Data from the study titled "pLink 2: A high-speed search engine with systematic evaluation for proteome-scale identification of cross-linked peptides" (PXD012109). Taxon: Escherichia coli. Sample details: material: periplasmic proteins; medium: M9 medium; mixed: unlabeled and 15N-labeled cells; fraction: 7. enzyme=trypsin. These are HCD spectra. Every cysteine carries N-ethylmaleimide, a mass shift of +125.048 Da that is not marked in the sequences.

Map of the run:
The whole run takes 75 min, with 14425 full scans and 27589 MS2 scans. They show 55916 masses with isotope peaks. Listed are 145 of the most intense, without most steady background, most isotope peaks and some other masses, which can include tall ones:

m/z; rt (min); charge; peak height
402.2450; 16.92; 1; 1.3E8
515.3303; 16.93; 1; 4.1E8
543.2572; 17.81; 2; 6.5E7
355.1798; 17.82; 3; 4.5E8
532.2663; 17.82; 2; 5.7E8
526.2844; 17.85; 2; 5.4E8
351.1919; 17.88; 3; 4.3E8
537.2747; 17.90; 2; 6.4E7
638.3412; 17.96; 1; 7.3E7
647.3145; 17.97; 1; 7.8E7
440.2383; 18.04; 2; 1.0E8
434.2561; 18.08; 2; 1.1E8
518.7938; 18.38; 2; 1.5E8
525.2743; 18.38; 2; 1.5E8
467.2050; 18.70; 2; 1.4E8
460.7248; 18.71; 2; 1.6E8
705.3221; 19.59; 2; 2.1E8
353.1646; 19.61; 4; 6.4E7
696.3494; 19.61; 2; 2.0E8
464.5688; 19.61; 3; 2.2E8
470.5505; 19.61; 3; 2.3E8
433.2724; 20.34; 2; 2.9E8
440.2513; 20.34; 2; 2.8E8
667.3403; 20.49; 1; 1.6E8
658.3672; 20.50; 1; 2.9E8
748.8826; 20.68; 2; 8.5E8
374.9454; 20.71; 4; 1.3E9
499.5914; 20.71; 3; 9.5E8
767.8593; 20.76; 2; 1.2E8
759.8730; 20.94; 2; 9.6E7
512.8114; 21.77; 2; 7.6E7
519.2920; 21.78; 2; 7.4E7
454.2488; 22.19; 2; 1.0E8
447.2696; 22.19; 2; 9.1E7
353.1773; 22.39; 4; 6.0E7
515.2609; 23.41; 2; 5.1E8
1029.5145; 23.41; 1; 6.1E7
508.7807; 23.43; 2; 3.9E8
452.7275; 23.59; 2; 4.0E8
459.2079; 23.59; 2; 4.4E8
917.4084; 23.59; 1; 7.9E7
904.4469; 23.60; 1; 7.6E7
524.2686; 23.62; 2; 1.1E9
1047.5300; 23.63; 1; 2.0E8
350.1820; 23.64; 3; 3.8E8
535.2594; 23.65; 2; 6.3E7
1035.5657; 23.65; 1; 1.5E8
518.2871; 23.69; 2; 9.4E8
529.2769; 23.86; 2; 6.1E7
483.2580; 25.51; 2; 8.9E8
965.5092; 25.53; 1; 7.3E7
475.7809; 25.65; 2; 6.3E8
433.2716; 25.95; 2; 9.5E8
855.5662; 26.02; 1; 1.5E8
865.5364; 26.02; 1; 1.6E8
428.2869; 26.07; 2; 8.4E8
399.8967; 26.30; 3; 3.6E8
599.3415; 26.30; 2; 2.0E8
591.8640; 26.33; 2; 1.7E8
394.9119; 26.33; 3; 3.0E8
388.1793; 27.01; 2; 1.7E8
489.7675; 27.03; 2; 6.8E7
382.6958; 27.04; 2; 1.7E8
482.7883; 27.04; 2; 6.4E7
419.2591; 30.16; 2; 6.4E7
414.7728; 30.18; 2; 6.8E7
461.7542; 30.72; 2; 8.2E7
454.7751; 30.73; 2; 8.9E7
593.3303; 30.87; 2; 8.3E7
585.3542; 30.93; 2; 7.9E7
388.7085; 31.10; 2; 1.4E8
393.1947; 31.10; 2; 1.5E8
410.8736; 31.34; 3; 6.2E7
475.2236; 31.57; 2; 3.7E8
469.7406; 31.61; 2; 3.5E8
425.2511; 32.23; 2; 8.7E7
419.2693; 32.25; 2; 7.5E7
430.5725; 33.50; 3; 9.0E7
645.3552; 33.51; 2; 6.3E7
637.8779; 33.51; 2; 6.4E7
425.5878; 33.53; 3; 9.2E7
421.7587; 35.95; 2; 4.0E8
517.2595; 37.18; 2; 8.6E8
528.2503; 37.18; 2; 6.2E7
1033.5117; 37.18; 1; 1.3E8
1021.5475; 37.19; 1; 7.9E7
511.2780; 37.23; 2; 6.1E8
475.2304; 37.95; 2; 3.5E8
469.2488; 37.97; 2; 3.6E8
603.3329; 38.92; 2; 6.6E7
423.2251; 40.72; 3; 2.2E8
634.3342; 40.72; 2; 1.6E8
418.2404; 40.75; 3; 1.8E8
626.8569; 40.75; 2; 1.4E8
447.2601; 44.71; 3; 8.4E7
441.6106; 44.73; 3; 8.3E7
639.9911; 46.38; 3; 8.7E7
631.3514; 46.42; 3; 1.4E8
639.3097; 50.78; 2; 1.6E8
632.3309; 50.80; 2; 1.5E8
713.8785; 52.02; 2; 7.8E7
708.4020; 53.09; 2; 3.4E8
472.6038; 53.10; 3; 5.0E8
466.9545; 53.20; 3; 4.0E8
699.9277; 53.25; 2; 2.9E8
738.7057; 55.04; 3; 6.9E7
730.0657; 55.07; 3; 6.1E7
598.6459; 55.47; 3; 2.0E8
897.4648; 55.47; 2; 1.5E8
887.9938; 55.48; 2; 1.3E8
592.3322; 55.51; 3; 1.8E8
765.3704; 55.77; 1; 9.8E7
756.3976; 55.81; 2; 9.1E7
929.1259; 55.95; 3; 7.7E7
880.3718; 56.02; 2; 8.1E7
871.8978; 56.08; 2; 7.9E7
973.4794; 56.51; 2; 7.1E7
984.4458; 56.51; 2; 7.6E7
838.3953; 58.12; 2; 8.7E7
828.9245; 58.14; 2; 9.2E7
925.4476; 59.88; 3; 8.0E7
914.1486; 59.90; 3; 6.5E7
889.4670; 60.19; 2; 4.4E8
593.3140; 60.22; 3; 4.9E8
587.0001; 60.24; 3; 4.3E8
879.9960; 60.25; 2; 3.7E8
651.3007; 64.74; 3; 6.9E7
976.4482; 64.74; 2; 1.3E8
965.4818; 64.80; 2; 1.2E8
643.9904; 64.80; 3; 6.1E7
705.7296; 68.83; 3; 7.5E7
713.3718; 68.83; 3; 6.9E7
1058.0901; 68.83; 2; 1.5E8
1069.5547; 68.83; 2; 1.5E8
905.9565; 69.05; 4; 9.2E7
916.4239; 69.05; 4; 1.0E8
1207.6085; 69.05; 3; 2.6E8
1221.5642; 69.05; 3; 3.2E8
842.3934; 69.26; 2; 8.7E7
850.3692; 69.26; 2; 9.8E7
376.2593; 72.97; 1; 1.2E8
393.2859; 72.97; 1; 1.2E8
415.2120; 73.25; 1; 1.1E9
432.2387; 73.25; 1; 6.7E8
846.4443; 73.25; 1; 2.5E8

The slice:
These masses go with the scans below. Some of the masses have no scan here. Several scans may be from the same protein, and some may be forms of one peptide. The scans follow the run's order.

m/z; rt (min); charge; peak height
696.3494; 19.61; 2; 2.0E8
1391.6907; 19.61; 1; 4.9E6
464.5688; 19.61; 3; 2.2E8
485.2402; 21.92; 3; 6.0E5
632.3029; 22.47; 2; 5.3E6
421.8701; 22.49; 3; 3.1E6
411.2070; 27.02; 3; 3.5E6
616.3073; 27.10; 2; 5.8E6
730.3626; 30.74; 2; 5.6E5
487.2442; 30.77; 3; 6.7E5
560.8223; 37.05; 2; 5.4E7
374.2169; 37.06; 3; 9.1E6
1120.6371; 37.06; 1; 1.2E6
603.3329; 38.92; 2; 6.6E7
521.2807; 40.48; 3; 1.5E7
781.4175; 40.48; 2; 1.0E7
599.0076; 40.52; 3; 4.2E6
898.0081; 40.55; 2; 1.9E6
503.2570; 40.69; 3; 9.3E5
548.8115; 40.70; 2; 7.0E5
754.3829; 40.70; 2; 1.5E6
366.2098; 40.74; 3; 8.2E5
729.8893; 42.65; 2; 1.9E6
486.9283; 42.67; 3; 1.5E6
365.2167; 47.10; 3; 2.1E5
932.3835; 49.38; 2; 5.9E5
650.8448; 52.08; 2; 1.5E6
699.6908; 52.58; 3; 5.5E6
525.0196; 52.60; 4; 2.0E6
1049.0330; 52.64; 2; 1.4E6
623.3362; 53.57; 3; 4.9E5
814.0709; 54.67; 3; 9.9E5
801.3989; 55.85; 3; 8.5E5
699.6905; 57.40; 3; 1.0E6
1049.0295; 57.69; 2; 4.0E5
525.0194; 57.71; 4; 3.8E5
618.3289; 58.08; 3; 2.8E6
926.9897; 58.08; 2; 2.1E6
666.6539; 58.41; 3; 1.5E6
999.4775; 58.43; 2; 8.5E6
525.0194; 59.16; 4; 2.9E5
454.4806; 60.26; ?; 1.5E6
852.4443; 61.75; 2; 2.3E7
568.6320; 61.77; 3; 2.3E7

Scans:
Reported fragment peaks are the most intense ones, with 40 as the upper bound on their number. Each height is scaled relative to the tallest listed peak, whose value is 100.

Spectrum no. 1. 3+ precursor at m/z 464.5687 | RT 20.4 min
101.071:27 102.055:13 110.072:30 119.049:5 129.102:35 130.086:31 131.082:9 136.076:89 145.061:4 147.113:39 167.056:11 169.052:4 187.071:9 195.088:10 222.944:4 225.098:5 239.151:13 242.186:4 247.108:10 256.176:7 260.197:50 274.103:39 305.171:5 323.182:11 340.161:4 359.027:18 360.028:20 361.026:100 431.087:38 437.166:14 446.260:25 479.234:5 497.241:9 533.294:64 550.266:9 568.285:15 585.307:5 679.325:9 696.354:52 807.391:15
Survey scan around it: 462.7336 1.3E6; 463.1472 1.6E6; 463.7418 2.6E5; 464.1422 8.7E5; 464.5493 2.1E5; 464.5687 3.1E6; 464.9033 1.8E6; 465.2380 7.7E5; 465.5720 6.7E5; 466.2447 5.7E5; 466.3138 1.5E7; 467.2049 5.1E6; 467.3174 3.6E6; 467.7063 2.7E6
Interpretation: KGHSSAQYSGEIK, probability 99%
What each peak is:
immonium Y: 136.076
y5: 533.294
p++: 696.354
y2: 260.197
int SGE: 274.103
y1: 147.113
y1-H2O: 129.102
y1-NH3: 130.086
immonium H: 110.072
immonium Q: 101.071
y4: 446.260
b6: 568.285
y7-NH3: 807.391
int YSGE: 437.166
immonium E: 102.055
b3: 323.182
int GH: 195.088
b5: 497.241
int GE: 187.071
b3-H2O: 305.171
int HS: 225.098
b5-H2O: 479.234
y2-H2O: 242.186
int SG: 145.061
b7-NH3++: 340.161

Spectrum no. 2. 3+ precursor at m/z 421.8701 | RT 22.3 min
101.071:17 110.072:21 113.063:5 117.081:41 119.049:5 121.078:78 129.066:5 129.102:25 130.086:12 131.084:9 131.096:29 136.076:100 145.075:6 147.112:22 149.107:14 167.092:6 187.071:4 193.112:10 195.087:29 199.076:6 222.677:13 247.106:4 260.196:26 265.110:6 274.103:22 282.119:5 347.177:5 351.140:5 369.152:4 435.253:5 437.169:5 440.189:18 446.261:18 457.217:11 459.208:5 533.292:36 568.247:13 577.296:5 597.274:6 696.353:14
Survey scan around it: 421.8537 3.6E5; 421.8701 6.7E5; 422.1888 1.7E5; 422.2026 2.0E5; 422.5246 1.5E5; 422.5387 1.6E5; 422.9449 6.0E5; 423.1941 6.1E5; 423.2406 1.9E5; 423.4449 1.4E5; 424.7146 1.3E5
Relative to scan 1, the neutral mass is about 128.10 Da lighter. The peaks in common include scan 1's y1, y2, y4 and y5. Moved by the same mass: scan 1's b3 to 195.087 (b2 here), b5 to 369.152 (b4 here), b6 to 440.189 (b5 here).
Interpretation: GHSSAQYSGEIK, probability 99%
What each peak is:
immonium Y: 136.076
y5: 533.292
b2: 195.087
y2: 260.196
y1-H2O: 129.102
int SGE: 274.103
y1: 147.112
immonium H: 110.072
b5: 440.189
y4: 446.261
immonium Q: 101.071
y6: 696.353
b6: 568.247
y1-NH3: 130.086
a2: 167.092
b4-H2O: 351.140
b3: 282.119
int YSGE: 437.169
b4: 369.152
int GE: 187.071

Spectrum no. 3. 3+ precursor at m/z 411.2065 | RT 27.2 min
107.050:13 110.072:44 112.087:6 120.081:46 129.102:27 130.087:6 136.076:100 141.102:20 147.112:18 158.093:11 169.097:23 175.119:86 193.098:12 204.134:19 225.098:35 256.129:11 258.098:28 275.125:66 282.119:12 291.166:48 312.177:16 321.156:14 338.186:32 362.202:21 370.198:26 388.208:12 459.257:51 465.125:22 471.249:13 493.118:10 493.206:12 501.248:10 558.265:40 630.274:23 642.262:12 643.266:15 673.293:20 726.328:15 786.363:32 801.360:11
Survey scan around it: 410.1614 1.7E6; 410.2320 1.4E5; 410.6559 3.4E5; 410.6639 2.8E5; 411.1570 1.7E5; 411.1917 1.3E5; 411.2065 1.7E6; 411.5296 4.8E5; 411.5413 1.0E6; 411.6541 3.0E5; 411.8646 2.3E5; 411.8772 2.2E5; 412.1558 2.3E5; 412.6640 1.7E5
Interpretation: SHGQYSLPASGK, probability 99%
What each peak is:
immonium Y: 136.076
y5: 459.257
y3: 291.166
immonium H: 110.072
b2: 225.098
y1-H2O: 129.102
y4: 362.202
y2: 204.134
y1: 147.112
b6-H2O: 642.262
b3: 282.119
int PAS: 256.129
y1-NH3: 130.087

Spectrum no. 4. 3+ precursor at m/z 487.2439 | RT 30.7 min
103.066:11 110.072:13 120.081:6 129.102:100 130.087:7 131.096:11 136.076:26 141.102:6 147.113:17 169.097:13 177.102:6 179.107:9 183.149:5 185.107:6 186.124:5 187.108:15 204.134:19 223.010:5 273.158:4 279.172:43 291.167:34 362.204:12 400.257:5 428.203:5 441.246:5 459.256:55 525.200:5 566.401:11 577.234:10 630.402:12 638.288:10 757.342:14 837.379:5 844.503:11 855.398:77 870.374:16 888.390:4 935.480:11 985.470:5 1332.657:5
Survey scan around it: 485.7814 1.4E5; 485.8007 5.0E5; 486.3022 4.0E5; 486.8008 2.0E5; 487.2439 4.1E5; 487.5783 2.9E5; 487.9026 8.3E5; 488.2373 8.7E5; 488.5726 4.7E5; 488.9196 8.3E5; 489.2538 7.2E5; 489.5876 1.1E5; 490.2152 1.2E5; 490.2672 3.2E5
Against scan 3, this peptide measures about 228.11 Da heavier. The peaks in common include that scan's y1, y2, y3, y4 and y5.
Interpretation: LDSHGQYSLPASGK, probability 99%
What each peak is:
y1-H2O: 129.102
y5: 459.256
y3: 291.167
immonium Y: 136.076
y2: 204.134
y1: 147.113
b8-H2O: 870.374
y2-NH3: 187.108
immonium H: 110.072
y4: 362.204
b6: 638.288
y1-NH3: 130.087
y5-H2O: 441.246
y2-H2O: 186.124
b8: 888.390
y3-H2O: 273.158

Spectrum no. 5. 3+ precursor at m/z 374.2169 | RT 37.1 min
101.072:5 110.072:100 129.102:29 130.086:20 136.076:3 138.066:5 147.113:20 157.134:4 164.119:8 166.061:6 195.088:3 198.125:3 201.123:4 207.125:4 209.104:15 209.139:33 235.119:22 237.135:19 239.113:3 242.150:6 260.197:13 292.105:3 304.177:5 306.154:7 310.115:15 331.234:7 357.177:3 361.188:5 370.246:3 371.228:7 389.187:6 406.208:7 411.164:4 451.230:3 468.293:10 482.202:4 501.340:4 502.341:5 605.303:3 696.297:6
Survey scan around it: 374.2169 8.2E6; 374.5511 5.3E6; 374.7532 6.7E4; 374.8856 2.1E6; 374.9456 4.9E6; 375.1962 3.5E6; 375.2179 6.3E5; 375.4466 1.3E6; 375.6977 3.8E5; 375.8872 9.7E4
Interpretation: KYNVDIQIK, probability 99%
What each peak is:
y1-H2O: 129.102
y1: 147.113
y1-NH3: 130.086
y2: 260.197
y3-NH3: 371.228
b3: 406.208
b3-NH3: 389.187
immonium Q: 101.072
y4: 501.340
y3-H2O: 370.246
immonium Y: 136.076

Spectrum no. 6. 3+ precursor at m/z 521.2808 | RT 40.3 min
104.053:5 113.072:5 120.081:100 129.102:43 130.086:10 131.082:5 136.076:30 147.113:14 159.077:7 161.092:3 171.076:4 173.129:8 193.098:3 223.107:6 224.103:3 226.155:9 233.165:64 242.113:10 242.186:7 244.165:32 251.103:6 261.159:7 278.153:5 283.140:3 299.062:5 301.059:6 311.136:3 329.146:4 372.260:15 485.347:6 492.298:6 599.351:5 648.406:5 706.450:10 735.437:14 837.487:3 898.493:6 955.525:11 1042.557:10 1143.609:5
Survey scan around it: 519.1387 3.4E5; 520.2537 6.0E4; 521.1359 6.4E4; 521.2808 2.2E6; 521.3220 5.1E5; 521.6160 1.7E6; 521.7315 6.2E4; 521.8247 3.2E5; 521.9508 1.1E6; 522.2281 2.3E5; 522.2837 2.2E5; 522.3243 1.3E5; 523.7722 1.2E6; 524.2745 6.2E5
Interpretation: FIGTTSGYSYIKPK, probability 99%
What each peak is:
immonium F: 120.081
a2: 233.165
y1-H2O: 129.102
y2: 244.165
immonium Y: 136.076
y3: 372.260
y6: 735.437
y1: 147.113
y8: 955.525
y9: 1042.557
y1-NH3: 130.086
y2-H2O: 226.155
int GT: 159.077
b2: 261.159
int IK: 242.186
y4: 485.347
int YS: 251.103
int YS-CO: 223.107
y7: 898.493
y5: 648.406
int GT-CO: 131.082
y10: 1143.609

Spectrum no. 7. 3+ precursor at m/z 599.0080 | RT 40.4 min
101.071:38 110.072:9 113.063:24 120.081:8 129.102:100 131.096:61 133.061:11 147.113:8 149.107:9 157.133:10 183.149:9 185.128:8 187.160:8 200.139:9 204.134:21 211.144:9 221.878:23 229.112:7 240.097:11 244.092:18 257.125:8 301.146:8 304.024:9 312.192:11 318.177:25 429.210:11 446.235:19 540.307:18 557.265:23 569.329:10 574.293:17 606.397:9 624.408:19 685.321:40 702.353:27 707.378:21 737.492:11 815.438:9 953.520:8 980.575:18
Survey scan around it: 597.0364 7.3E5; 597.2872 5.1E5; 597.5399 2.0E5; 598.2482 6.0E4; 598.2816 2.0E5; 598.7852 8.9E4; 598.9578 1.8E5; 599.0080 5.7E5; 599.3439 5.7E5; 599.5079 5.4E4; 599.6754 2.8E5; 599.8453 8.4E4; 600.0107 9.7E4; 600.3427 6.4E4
Interpretation: LAKPLTLDQLQQQNGK, probability 99%
What each peak is:
y1-H2O: 129.102
y6-NH3: 685.321
immonium Q: 101.071
y6: 702.353
y3: 318.177
y5-NH3: 557.265
y2: 204.134
y4: 446.235
b6: 624.408
b9: 980.575
int PLTLD: 540.307
y5: 574.293
b7: 737.492
int PLT: 312.192
y4-NH3: 429.210
a2: 157.133
y7: 815.438
b6-H2O: 606.397
b2: 185.128
y1: 147.113

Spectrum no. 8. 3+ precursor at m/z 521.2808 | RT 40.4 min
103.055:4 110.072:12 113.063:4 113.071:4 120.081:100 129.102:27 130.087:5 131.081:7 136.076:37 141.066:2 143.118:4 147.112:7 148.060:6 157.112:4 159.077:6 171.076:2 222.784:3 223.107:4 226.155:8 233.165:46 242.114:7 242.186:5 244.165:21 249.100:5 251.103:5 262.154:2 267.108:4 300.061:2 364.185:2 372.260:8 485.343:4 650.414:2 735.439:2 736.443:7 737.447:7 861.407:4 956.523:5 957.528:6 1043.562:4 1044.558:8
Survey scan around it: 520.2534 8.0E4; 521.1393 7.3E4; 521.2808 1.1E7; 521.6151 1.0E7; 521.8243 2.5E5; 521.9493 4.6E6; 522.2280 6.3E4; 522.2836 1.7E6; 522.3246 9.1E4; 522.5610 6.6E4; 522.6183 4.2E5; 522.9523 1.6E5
Same precursor as scan 6 and at about the same time. The peaks in common include that scan's y1, y2, y3, y4 and y6.
Interpretation: FIGTTSGYSYIKPK, probability 90%
What each peak is:
immonium F: 120.081
a2: 233.165
immonium Y: 136.076
y1-H2O: 129.102
y2: 244.165
y2-H2O: 226.155
y3: 372.260
y1: 147.112
int GT-CO: 131.081
int GT: 159.077
int YS: 251.103
y1-NH3: 130.087
int IK: 242.186
int YS-CO: 223.107
y4: 485.343
y6: 735.439
int SYI: 364.185
int GT-H2O: 141.066

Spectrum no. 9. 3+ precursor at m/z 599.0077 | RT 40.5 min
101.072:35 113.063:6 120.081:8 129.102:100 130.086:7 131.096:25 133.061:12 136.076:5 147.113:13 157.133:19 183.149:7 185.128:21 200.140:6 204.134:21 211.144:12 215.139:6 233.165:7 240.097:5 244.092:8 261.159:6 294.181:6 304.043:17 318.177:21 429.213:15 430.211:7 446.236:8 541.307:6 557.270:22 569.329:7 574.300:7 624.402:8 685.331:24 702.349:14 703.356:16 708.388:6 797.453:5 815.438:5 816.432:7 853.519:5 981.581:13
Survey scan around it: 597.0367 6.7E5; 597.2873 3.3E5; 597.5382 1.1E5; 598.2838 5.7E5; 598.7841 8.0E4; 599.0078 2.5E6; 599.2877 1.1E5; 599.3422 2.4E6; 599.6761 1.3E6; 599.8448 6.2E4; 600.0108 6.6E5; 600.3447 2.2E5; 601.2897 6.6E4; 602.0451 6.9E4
Same precursor as scan 7 and at about the same time. Recurring here: that scan's b2, b6, y1, y2, y3, y4, y6 and y7.
Interpretation: LAKPLTLDQLQQQNGK, probability 99%
What each peak is:
y1-H2O: 129.102
immonium Q: 101.072
y6-NH3: 685.331
y5-NH3: 557.270
y3: 318.177
y2: 204.134
b2: 185.128
a2: 157.133
y4-NH3: 429.213
y6: 702.349
y1: 147.113
b6: 624.402
y4: 446.236
y1-NH3: 130.086
y7: 815.438

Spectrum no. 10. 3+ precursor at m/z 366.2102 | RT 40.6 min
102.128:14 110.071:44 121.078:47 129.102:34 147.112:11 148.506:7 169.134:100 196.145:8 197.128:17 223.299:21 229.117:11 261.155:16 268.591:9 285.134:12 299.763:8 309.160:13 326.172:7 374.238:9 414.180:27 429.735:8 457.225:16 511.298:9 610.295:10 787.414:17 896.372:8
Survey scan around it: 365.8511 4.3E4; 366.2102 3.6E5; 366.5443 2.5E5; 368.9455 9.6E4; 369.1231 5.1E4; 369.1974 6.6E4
Interpretation: IPVEFHINK, probability 99%
What each peak is:
immonium H: 110.071
y1-H2O: 129.102
y6: 787.414
y2: 261.155
y1: 147.112
int PVEFH: 610.295
y3: 374.238
y4: 511.298
int PVE: 326.172

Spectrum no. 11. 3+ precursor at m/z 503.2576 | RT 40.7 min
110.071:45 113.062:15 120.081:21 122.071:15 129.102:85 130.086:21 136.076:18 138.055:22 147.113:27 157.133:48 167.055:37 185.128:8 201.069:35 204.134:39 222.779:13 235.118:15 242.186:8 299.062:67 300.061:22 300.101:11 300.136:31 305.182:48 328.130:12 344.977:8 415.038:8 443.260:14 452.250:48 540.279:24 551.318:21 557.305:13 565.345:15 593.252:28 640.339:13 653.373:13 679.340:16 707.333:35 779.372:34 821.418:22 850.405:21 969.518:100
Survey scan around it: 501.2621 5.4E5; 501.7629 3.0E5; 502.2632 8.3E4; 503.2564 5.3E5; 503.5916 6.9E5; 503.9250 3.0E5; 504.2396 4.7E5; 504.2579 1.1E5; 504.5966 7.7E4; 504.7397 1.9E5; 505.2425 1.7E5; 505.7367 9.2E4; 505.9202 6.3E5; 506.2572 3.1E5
Interpretation: KLSNNTACVFTGK, probability 99%
What each peak is:
y1-H2O: 129.102
y3: 305.182
y4: 452.250
y2: 204.134
y6: 779.372
y1: 147.113
b5-NH3: 540.279
y7: 850.405
y5: 551.318
immonium F: 120.081
y1-NH3: 130.086
b4: 443.260
b6-H2O: 640.339
b5: 557.305
b2: 242.186

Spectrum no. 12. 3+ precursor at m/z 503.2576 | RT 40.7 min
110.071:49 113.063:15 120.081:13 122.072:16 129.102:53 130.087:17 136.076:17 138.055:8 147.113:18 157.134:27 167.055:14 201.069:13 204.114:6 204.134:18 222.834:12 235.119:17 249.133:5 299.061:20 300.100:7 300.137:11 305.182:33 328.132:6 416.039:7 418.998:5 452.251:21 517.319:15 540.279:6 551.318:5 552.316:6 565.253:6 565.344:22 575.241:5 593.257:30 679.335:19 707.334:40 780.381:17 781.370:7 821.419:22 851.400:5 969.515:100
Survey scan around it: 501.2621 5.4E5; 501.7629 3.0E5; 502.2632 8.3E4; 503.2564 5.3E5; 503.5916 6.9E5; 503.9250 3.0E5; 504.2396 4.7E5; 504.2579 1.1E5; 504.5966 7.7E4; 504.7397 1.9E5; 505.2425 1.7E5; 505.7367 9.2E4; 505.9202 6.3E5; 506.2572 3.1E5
Same precursor as scan 11 and at about the same time. The peaks in common include scan 11's y1, y2, y3, y4 and y5.
Interpretation: KLSNNTACVFTGK, probability 90%
What each peak is:
y1-H2O: 129.102
y3: 305.182
y4: 452.251
y2: 204.134
y1: 147.113
y1-NH3: 130.087
immonium F: 120.081
b5-NH3: 540.279
y5: 551.318

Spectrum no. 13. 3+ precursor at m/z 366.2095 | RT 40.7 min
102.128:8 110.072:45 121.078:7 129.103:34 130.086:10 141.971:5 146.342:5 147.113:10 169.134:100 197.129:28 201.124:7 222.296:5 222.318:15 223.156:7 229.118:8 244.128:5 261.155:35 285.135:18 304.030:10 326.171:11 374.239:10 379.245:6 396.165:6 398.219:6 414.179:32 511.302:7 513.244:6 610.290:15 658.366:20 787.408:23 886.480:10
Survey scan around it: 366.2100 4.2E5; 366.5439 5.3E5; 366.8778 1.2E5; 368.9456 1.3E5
The same precursor as scan 10 and at about the same time. Recurring here: scan 10's y1, y2, y3, y4 and y6.
Interpretation: IPVEFHINK, probability 99%
What each peak is:
immonium H: 110.072
y2: 261.155
y1-H2O: 129.103
int EFH: 414.179
y6: 787.408
y5: 658.366
int PVE: 326.171
y3: 374.239
y1: 147.113
y1-NH3: 130.086
y7: 886.480
y4: 511.302
int FHI: 398.219
int VEFH: 513.244
int EFH-H2O: 396.165
y2-NH3: 244.128

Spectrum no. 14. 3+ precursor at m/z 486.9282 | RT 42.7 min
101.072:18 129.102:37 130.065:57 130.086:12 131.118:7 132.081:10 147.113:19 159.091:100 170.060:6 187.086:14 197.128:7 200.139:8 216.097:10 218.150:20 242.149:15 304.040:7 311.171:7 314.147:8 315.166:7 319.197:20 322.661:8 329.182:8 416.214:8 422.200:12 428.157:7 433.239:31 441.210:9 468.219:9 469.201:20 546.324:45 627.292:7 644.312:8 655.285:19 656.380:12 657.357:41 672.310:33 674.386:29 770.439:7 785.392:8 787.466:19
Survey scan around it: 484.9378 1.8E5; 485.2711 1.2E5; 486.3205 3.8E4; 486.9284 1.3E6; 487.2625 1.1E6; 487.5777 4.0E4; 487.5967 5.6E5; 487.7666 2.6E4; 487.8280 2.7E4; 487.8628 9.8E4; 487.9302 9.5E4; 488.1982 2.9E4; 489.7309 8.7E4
Interpretation: KADNGWLQLNTAK, probability 99%
What each peak is:
immonium W: 159.091
y5: 546.324
y6-NH3: 657.357
y1-H2O: 129.102
b6: 672.310
y4: 433.239
y6: 674.386
y3: 319.197
y2: 218.150
b5-NH3: 469.201
y7: 787.466
y1: 147.113
b6-NH3: 655.285
immonium Q: 101.072
int LQ: 242.149
y1-NH3: 130.086
int NT: 216.097
b5-H2O: 468.219
b7: 785.392
a6: 644.312
y4-NH3: 416.214
b2: 200.139
y6-NH3++: 329.182
b3: 315.166
y7-NH3: 770.439

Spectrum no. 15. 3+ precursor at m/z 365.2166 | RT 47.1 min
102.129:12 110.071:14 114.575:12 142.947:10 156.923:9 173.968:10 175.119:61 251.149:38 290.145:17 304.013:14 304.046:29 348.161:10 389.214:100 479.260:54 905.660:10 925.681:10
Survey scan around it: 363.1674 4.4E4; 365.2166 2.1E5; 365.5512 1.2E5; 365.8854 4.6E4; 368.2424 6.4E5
Interpretation: LHLDIIVDR, probability 99%
What each peak is:
y3: 389.214
y1: 175.119
b4: 479.260
b2: 251.149
y2: 290.145
immonium H: 110.071

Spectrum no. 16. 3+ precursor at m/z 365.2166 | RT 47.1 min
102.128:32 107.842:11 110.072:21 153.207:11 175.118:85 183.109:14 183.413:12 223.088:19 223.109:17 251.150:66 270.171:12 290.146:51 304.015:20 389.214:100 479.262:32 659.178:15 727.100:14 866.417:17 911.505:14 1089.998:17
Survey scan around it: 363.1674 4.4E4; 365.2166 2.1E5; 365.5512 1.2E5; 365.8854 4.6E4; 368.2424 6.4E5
The same precursor as scan 15 and at about the same time. Shared peaks include that scan's b2, b4, y1, y2 and y3.
Interpretation: LHLDIIVDR, probability 99%
What each peak is:
y3: 389.214
y1: 175.118
b2: 251.150
y2: 290.146
b4: 479.262
immonium H: 110.072

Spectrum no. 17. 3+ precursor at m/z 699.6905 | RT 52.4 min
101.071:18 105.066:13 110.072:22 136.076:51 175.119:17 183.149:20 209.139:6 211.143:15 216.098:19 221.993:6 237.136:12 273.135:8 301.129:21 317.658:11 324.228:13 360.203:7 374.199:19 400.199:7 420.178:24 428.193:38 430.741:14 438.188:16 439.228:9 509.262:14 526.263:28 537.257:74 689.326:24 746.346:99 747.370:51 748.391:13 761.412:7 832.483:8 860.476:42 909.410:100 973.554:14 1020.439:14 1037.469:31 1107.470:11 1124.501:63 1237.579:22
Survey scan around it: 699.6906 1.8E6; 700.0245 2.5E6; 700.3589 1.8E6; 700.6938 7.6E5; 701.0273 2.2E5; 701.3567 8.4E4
Interpretation: HYHVPLLLSQYGYSTYR, probability 99%
What each peak is:
y7: 909.410
y6: 746.346
b4: 537.257
y9: 1124.501
immonium Y: 136.076
b7: 860.476
y8: 1037.469
y4: 526.263
y5: 689.326
b3-H2O: 420.178
immonium H: 110.072
y10: 1237.579
b2: 301.129
int PL-CO: 183.149
b6++: 374.199
int SQ: 216.098
immonium Q: 101.071
y1: 175.119
b3: 438.188
int PL: 211.143
b7++: 430.741
y8-NH3: 1020.439
a4: 509.262
b8: 973.554
int PLL: 324.228
int HV: 237.136
y9-NH3: 1107.470
b5++: 317.658
y3: 439.228
a2: 273.135
a7: 832.483
int YHV: 400.199
int HV-CO: 209.139

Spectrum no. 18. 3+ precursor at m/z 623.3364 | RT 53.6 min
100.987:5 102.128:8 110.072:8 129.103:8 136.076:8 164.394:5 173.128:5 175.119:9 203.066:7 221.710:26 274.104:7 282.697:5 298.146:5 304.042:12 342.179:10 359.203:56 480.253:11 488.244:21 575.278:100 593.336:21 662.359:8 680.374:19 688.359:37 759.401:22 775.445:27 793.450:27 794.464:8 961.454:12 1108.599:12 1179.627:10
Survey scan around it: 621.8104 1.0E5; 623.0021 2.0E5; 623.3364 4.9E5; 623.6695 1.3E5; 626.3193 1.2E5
Interpretation: AGLTHISILSDALSEPSR as its M+1 isotope, probability 99%
What each peak is:
y5: 575.278
y3: 359.203
y6: 688.359
b8-H2O: 775.445
b8: 793.450
y7: 759.401
b6: 593.336
y4: 488.244
b7: 680.374
y9: 961.454
b11: 1108.599
b5: 480.253
y3-NH3: 342.179
b12: 1179.627
y1: 175.119
immonium H: 110.072
b7-H2O: 662.359
int SDA: 274.104
int SD: 203.066

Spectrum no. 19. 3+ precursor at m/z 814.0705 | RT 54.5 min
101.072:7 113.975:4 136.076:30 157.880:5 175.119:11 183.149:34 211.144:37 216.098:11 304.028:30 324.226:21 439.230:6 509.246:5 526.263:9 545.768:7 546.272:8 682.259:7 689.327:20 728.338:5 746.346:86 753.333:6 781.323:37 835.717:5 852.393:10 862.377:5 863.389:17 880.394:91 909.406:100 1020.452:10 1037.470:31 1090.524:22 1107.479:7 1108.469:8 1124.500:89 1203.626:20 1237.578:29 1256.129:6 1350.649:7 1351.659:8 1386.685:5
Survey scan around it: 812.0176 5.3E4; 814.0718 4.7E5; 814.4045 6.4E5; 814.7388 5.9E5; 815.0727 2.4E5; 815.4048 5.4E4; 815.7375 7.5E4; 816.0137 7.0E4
Against scan 17, this peptide measures about 343.14 Da heavier. The peaks in common include that scan's y3, y4, y5, y6, y7, y8, y9 and y10. Shifted by that mass, divided by the ion's charge: that scan's b3 to 781.323 (b6 here), b4 to 880.394 (b7 here), b6++ to 545.768 (b9++ here), b7 to 1203.626 (b10 here).
Interpretation: VN(deam)EHYHVPLLLSQYGYSTYR, probability 90%
What each peak is:
y7: 909.406
b7: 880.394
y9: 1124.500
y6: 746.346
int PL: 211.144
b6: 781.323
int PL-CO: 183.149
y8: 1037.470
immonium Y: 136.076
y10: 1237.578
b9: 1090.524
int PLL: 324.226
b10: 1203.626
y5: 689.327
y1: 175.119
int SQ: 216.098
y8-NH3: 1020.452
y4: 526.263
b9++ isotope: 546.272
y11 isotope: 1351.659
y11: 1350.649
y9-NH3: 1107.479
b9++: 545.768
immonium Q: 101.072
y3: 439.230
a6: 753.333
b7-H2O: 862.377
y6-H2O: 728.338
b12-NH3: 1386.685

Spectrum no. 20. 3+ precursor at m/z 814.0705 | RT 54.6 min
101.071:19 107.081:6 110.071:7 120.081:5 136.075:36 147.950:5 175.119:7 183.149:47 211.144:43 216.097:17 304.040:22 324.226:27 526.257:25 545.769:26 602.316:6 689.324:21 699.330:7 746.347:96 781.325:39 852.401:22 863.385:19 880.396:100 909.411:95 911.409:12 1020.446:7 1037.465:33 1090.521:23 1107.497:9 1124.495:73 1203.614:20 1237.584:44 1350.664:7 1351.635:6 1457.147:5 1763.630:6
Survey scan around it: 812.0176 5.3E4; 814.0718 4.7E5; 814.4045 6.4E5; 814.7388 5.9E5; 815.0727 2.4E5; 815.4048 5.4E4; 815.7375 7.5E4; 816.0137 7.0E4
The same precursor as scan 19 and at about the same time. Shared peaks include that scan's y4, y5, y6, y7, y8, y9, y10 and y11.
Interpretation: VN(deam)EHYHVPLLLSQYGYSTYR, probability 90%
What each peak is:
b7: 880.396
y6: 746.347
y7: 909.411
y9: 1124.495
int PL-CO: 183.149
y10: 1237.584
int PL: 211.144
b6: 781.325
immonium Y: 136.075
y8: 1037.465
int PLL: 324.226
b9++: 545.769
y4: 526.257
b9: 1090.521
a7: 852.401
y5: 689.324
b10: 1203.614
immonium Q: 101.071
int SQ: 216.097
y8-NH3: 1020.446
immonium H: 110.071
y1: 175.119
y11: 1350.664
b10++: 602.316

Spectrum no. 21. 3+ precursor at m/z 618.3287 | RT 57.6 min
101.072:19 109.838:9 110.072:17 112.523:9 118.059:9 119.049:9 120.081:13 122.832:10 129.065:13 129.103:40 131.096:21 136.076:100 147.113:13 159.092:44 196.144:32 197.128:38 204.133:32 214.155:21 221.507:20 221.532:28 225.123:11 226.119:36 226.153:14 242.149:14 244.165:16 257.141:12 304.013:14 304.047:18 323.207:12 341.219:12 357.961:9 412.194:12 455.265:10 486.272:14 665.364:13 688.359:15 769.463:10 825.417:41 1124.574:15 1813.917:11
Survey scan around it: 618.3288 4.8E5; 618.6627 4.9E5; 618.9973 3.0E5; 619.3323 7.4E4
Interpretation: QLVYPQWLHDLQQGK, probability 99%
What each peak is:
immonium Y: 136.076
immonium W: 159.092
y7: 825.417
y1-H2O: 129.103
int PQ: 226.119
y2: 204.133
a2: 214.155
a1: 101.072
immonium H: 110.072
y6: 688.359
y9: 1124.574
b4-H2O: 486.272
b2: 242.149
y1: 147.113
b3-H2O: 323.207
b3: 341.219
int PQW: 412.194
b2-NH3: 225.123

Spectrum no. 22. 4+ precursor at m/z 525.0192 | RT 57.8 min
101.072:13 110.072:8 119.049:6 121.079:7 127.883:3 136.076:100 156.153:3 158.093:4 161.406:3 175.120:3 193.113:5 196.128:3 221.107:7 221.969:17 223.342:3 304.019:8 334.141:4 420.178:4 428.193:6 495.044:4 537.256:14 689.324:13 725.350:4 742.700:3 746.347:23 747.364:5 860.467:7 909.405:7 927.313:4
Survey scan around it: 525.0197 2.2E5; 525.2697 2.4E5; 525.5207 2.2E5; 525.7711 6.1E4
Same neutral mass as scan 17, at another charge, but 5 min later. The peaks in common include that scan's b4, b7, y1, y5, y6 and y7.
Interpretation: HYHVPLLLSQYGYSTYR, probability 90%
What each peak is:
immonium Y: 136.076
y6: 746.347
b4: 537.256
y5: 689.324
immonium Q: 101.072
immonium H: 110.072
y7: 909.405
b7: 860.467
b3-H2O: 420.178
y1-NH3: 158.093
y1: 175.120

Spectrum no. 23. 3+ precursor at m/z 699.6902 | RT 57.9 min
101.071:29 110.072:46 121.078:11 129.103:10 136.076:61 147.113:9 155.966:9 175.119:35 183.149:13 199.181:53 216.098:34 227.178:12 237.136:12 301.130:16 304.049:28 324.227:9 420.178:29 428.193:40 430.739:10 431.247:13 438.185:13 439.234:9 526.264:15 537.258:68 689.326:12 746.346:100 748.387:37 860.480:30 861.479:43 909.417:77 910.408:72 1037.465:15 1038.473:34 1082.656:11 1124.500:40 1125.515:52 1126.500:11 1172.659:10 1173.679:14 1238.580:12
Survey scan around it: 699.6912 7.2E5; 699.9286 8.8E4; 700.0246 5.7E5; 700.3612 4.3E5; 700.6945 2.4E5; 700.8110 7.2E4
The same precursor as scan 17, but 6 min later. The peaks in common include scan 17's y1, y3, y4, y5, y6, y7, y8 and y9.
Interpretation: HYHVPLLLSQYGYSTYR, probability 99%
What each peak is:
y6: 746.346
y7: 909.417
b4: 537.258
immonium Y: 136.076
int LL-CO: 199.181
immonium H: 110.072
y9: 1124.500
y1: 175.119
int SQ: 216.098
b7: 860.480
immonium Q: 101.071
b3-H2O: 420.178
b2: 301.130
y8: 1037.465
y4: 526.264
b3: 438.185
int LL: 227.178
int HV: 237.136
y5: 689.326
b7++: 430.739
int PLL: 324.227
y3: 439.234

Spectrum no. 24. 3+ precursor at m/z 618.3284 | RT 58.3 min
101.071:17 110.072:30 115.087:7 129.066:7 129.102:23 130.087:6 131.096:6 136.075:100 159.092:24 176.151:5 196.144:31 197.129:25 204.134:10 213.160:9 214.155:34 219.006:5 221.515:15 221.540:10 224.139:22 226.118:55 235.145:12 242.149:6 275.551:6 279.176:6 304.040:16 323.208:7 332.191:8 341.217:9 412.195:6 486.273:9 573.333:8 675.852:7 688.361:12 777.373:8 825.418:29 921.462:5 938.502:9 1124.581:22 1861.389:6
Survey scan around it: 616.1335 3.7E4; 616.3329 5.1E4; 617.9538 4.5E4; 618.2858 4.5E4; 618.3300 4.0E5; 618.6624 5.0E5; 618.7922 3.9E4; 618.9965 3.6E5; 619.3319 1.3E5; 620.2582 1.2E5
The same precursor as scan 21. Recurring here: scan 21's b2, b3, y2, y6, y7 and y9.
Interpretation: QLVYPQWLHDLQQGK, probability 99%
What each peak is:
immonium Y: 136.075
int PQ: 226.118
a2: 214.155
immonium H: 110.072
y7: 825.418
immonium W: 159.092
y1-H2O: 129.102
b2-H2O: 224.139
y9: 1124.581
a1: 101.071
y6: 688.361
y2: 204.134
b3: 341.217
y8: 938.502
b4-H2O: 486.273
int LV: 213.160
y5: 573.333
y3: 332.191
b3-H2O: 323.208
b2: 242.149
y1-NH3: 130.087
int PQW: 412.195

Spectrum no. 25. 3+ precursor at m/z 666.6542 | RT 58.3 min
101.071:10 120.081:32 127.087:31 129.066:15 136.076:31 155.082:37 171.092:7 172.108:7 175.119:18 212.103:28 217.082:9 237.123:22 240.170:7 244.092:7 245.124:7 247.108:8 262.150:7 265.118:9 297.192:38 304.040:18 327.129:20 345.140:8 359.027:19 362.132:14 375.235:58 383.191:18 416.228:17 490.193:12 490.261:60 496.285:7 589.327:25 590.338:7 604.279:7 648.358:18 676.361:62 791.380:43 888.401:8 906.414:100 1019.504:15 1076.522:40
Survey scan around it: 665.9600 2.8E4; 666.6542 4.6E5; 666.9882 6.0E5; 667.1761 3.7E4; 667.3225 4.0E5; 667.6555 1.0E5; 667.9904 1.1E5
Interpretation: GADTYLFGPGIDDSVDLSR, probability 99%
What each peak is:
y8: 906.414
y6: 676.361
y4: 490.261
y3: 375.235
y10: 1076.522
int GP: 155.082
immonium F: 120.081
immonium Y: 136.076
int GP-CO: 127.087
int GPG: 212.103
y5: 589.327
y4-NH3++: 237.123
b4-H2O: 327.129
int PGID: 383.191
y1: 175.119
b2: 129.066
y9: 1019.504
b5-H2O: 490.193
a2: 101.071
int DT: 217.082
int TY: 265.118
y8-H2O: 888.401
int TY-H2O: 247.108
b4: 345.140
b3: 244.092
y2-NH3: 245.124
y2: 262.150

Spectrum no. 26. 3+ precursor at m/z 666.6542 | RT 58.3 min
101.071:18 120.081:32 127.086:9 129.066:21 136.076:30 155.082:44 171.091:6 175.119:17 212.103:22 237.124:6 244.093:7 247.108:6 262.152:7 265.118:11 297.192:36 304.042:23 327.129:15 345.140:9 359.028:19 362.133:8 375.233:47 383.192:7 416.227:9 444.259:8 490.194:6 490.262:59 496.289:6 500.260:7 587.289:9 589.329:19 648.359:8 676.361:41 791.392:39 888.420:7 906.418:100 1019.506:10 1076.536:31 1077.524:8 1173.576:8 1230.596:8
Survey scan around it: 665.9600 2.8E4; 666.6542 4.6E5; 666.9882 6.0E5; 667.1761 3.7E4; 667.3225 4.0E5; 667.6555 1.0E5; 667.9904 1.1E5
Same precursor as scan 25 and at about the same time. Shared peaks include scan 25's y2, y3, y4, y5, y6, y8, y9 and y10.
Interpretation: GADTYLFGPGIDDSVDLSR, probability 99%
What each peak is:
y8: 906.418
y4: 490.262
y3: 375.233
int GP: 155.082
y6: 676.361
y7: 791.392
immonium F: 120.081
y10: 1076.536
immonium Y: 136.076
int GPG: 212.103
b2: 129.066
y5: 589.329
a2: 101.071
y1: 175.119
b4-H2O: 327.129
int TY: 265.118
y9: 1019.506
int GP-CO: 127.086
y11++: 587.289
b4: 345.140
y11: 1173.576
y12: 1230.596
int PGID: 383.192
y2: 262.152
b3: 244.093
y8-H2O: 888.420
b5-H2O: 490.194
y4-NH3++: 237.124
int TY-H2O: 247.108

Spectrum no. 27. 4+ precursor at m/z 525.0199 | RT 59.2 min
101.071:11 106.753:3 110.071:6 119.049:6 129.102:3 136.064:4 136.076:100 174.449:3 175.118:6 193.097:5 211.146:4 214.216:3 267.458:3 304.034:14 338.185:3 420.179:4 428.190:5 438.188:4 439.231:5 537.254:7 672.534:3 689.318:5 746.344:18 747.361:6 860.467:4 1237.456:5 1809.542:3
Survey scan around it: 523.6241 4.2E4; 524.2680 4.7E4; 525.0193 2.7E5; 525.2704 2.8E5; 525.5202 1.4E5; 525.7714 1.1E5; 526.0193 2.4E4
The same neutral mass as scan 17, in a different charge state, but 7 min later. The peaks in common include that scan's b3, b4, b7, y1, y3, y5 and y6.
Interpretation: HYHVPLLLSQYGYSTYR, probability 99%
What each peak is:
immonium Y: 136.076
y6: 746.344
immonium Q: 101.071
b4: 537.254
y1: 175.118
immonium H: 110.071
y5: 689.318
y3: 439.231
b3-H2O: 420.179
b3: 438.188
b7: 860.467
y2: 338.185

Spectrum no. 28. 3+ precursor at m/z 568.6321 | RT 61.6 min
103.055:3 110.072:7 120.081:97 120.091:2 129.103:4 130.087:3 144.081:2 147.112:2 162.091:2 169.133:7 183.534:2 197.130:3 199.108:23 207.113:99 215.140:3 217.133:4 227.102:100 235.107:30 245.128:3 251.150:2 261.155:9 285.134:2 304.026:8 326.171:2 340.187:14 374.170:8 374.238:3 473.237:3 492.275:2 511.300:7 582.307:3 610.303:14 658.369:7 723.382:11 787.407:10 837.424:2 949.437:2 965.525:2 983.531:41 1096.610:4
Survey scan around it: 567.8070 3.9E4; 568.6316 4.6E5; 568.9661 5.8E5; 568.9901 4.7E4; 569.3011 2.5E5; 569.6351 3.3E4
Compared with scan 10, this peptide measures about 607.27 Da heavier. Shared peaks include scan 10's y1, y2, y3, y4 and y6.
Interpretation: SFFPEIPVEFHINK, probability 99%
What each peak is:
int PE: 227.102
a2: 207.113
immonium F: 120.081
y8: 983.531
b2: 235.107
int PE-CO: 199.108
int PEI: 340.187
int PVEFHI: 723.382
y6: 787.407
y2: 261.155
int FPE: 374.170
y4: 511.300
y5: 658.369
immonium H: 110.072
int FP-CO: 217.133
y1-H2O: 129.103
y9: 1096.610
int FP: 245.128
y3: 374.238
y1-NH3: 130.087
int PVEF: 473.237
int FH: 285.134
y1: 147.112
int PVE: 326.171
int HI: 251.150
y8-H2O: 965.525

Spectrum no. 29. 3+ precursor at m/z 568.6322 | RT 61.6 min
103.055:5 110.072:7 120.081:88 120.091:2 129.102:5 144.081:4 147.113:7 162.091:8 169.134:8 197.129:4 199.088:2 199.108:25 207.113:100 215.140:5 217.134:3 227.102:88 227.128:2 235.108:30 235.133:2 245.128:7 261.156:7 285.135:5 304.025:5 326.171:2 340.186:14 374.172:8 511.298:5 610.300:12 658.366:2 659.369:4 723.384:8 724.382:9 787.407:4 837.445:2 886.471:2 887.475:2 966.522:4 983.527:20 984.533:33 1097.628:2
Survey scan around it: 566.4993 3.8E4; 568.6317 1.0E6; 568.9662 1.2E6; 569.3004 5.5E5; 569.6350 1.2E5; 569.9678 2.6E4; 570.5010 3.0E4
The same precursor as scan 28 and at about the same time. The peaks in common include that scan's b2, y1, y2, y4, y5, y6 and y8.
Interpretation: SFFPEIPVEFHINK, probability 99%
What each peak is:
a2: 207.113
immonium F: 120.081
int PE: 227.102
b2: 235.108
int PE-CO: 199.108
y8: 983.527
int PEI: 340.186
int PVEFH: 610.300
int PVEFHI: 723.384
int FPE: 374.172
int PV-CO: 169.134
immonium H: 110.072
y2: 261.156
int FP: 245.128
y1: 147.113
y4: 511.298
y1-H2O: 129.102
int FH: 285.135
y6: 787.407
int PV: 197.129
int FP-CO: 217.134
y5: 658.366
int PVE: 326.171
y7 isotope: 887.475
y7: 886.471

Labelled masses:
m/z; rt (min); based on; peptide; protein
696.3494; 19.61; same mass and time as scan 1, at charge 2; KGHSSAQYSGEIK; pliG
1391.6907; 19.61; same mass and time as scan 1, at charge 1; KGHSSAQYSGEIK; pliG
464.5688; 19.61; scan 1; KGHSSAQYSGEIK; pliG
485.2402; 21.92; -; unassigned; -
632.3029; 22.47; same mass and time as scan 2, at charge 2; GHSSAQYSGEIK; pliG
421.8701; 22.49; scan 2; GHSSAQYSGEIK; pliG
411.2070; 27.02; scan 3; SHGQYSLPASGK; pliG
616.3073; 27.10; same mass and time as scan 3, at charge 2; SHGQYSLPASGK; pliG
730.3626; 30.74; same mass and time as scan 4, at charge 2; LDSHGQYSLPASGK; pliG
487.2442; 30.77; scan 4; LDSHGQYSLPASGK; pliG
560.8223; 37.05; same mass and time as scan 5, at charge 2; KYNVDIQIK; pliG
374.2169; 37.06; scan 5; KYNVDIQIK; pliG
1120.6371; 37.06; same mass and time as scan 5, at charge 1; KYNVDIQIK; pliG
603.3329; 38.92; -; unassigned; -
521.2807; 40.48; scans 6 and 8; FIGTTSGYSYIKPK; ynjE
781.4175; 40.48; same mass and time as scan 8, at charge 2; FIGTTSGYSYIKPK; ynjE
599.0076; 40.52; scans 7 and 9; LAKPLTLDQLQQQNGK; ynjE
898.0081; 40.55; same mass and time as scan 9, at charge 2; LAKPLTLDQLQQQNGK; ynjE
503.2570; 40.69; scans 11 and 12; KLSNNTACVFTGK; gdhA
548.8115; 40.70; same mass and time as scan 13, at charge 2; IPVEFHINK; hiuH
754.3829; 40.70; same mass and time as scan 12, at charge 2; KLSNNTACVFTGK; gdhA
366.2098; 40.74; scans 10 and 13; IPVEFHINK; hiuH
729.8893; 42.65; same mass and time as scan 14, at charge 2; KADNGWLQLNTAK; hiuH
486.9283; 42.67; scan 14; KADNGWLQLNTAK; hiuH
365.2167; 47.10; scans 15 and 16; LHLDIIVDR; fusA
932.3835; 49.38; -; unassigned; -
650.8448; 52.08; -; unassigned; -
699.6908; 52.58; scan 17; HYHVPLLLSQYGYSTYR; hiuH
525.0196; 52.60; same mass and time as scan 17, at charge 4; HYHVPLLLSQYGYSTYR; hiuH
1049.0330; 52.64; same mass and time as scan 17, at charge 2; HYHVPLLLSQYGYSTYR; hiuH
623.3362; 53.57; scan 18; AGLTHISILSDALSEPSR as its M+1 isotope; ynjE
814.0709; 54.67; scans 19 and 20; VN(deam)EHYHVPLLLSQYGYSTYR; hiuH
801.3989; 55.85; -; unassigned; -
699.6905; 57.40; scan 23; HYHVPLLLSQYGYSTYR; hiuH
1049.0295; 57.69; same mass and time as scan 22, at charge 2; HYHVPLLLSQYGYSTYR; hiuH
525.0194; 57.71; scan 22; HYHVPLLLSQYGYSTYR; hiuH
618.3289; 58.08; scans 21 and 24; QLVYPQWLHDLQQGK; ynjE
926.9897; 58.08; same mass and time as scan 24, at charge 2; QLVYPQWLHDLQQGK; ynjE
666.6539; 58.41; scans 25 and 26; GADTYLFGPGIDDSVDLSR; pliG
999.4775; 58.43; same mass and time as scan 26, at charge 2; GADTYLFGPGIDDSVDLSR; pliG
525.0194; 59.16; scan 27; HYHVPLLLSQYGYSTYR; hiuH
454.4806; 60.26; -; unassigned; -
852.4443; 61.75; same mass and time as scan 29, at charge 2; SFFPEIPVEFHINK; hiuH
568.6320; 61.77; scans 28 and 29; SFFPEIPVEFHINK; hiuH

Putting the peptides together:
- Scans 1, 2, 3, 4, 5, 25 and 26: 6 peptides of Inhibitor of g-type lysozyme (pliG, P76002). These scans cover residues 33-45, 70-88, 93-106 and 125-133 of its 133 residues.
- Scans 6, 7, 8, 9, 18, 21 and 24: 4 peptides of Thiosulfate sulfurtransferase YnjE (ynjE, P78067). These scans cover residues 26-41, 118-135, 144-158 and 319-332 of its 435 residues.
- Scans 10, 13, 14, 17, 19, 20, 22, 23, 27, 28 and 29: 5 peptides of 5-hydroxyisourate hydrolase (hiuH, Q8XB75). These scans cover residues 52-64 and 102-135 of its 137 residues.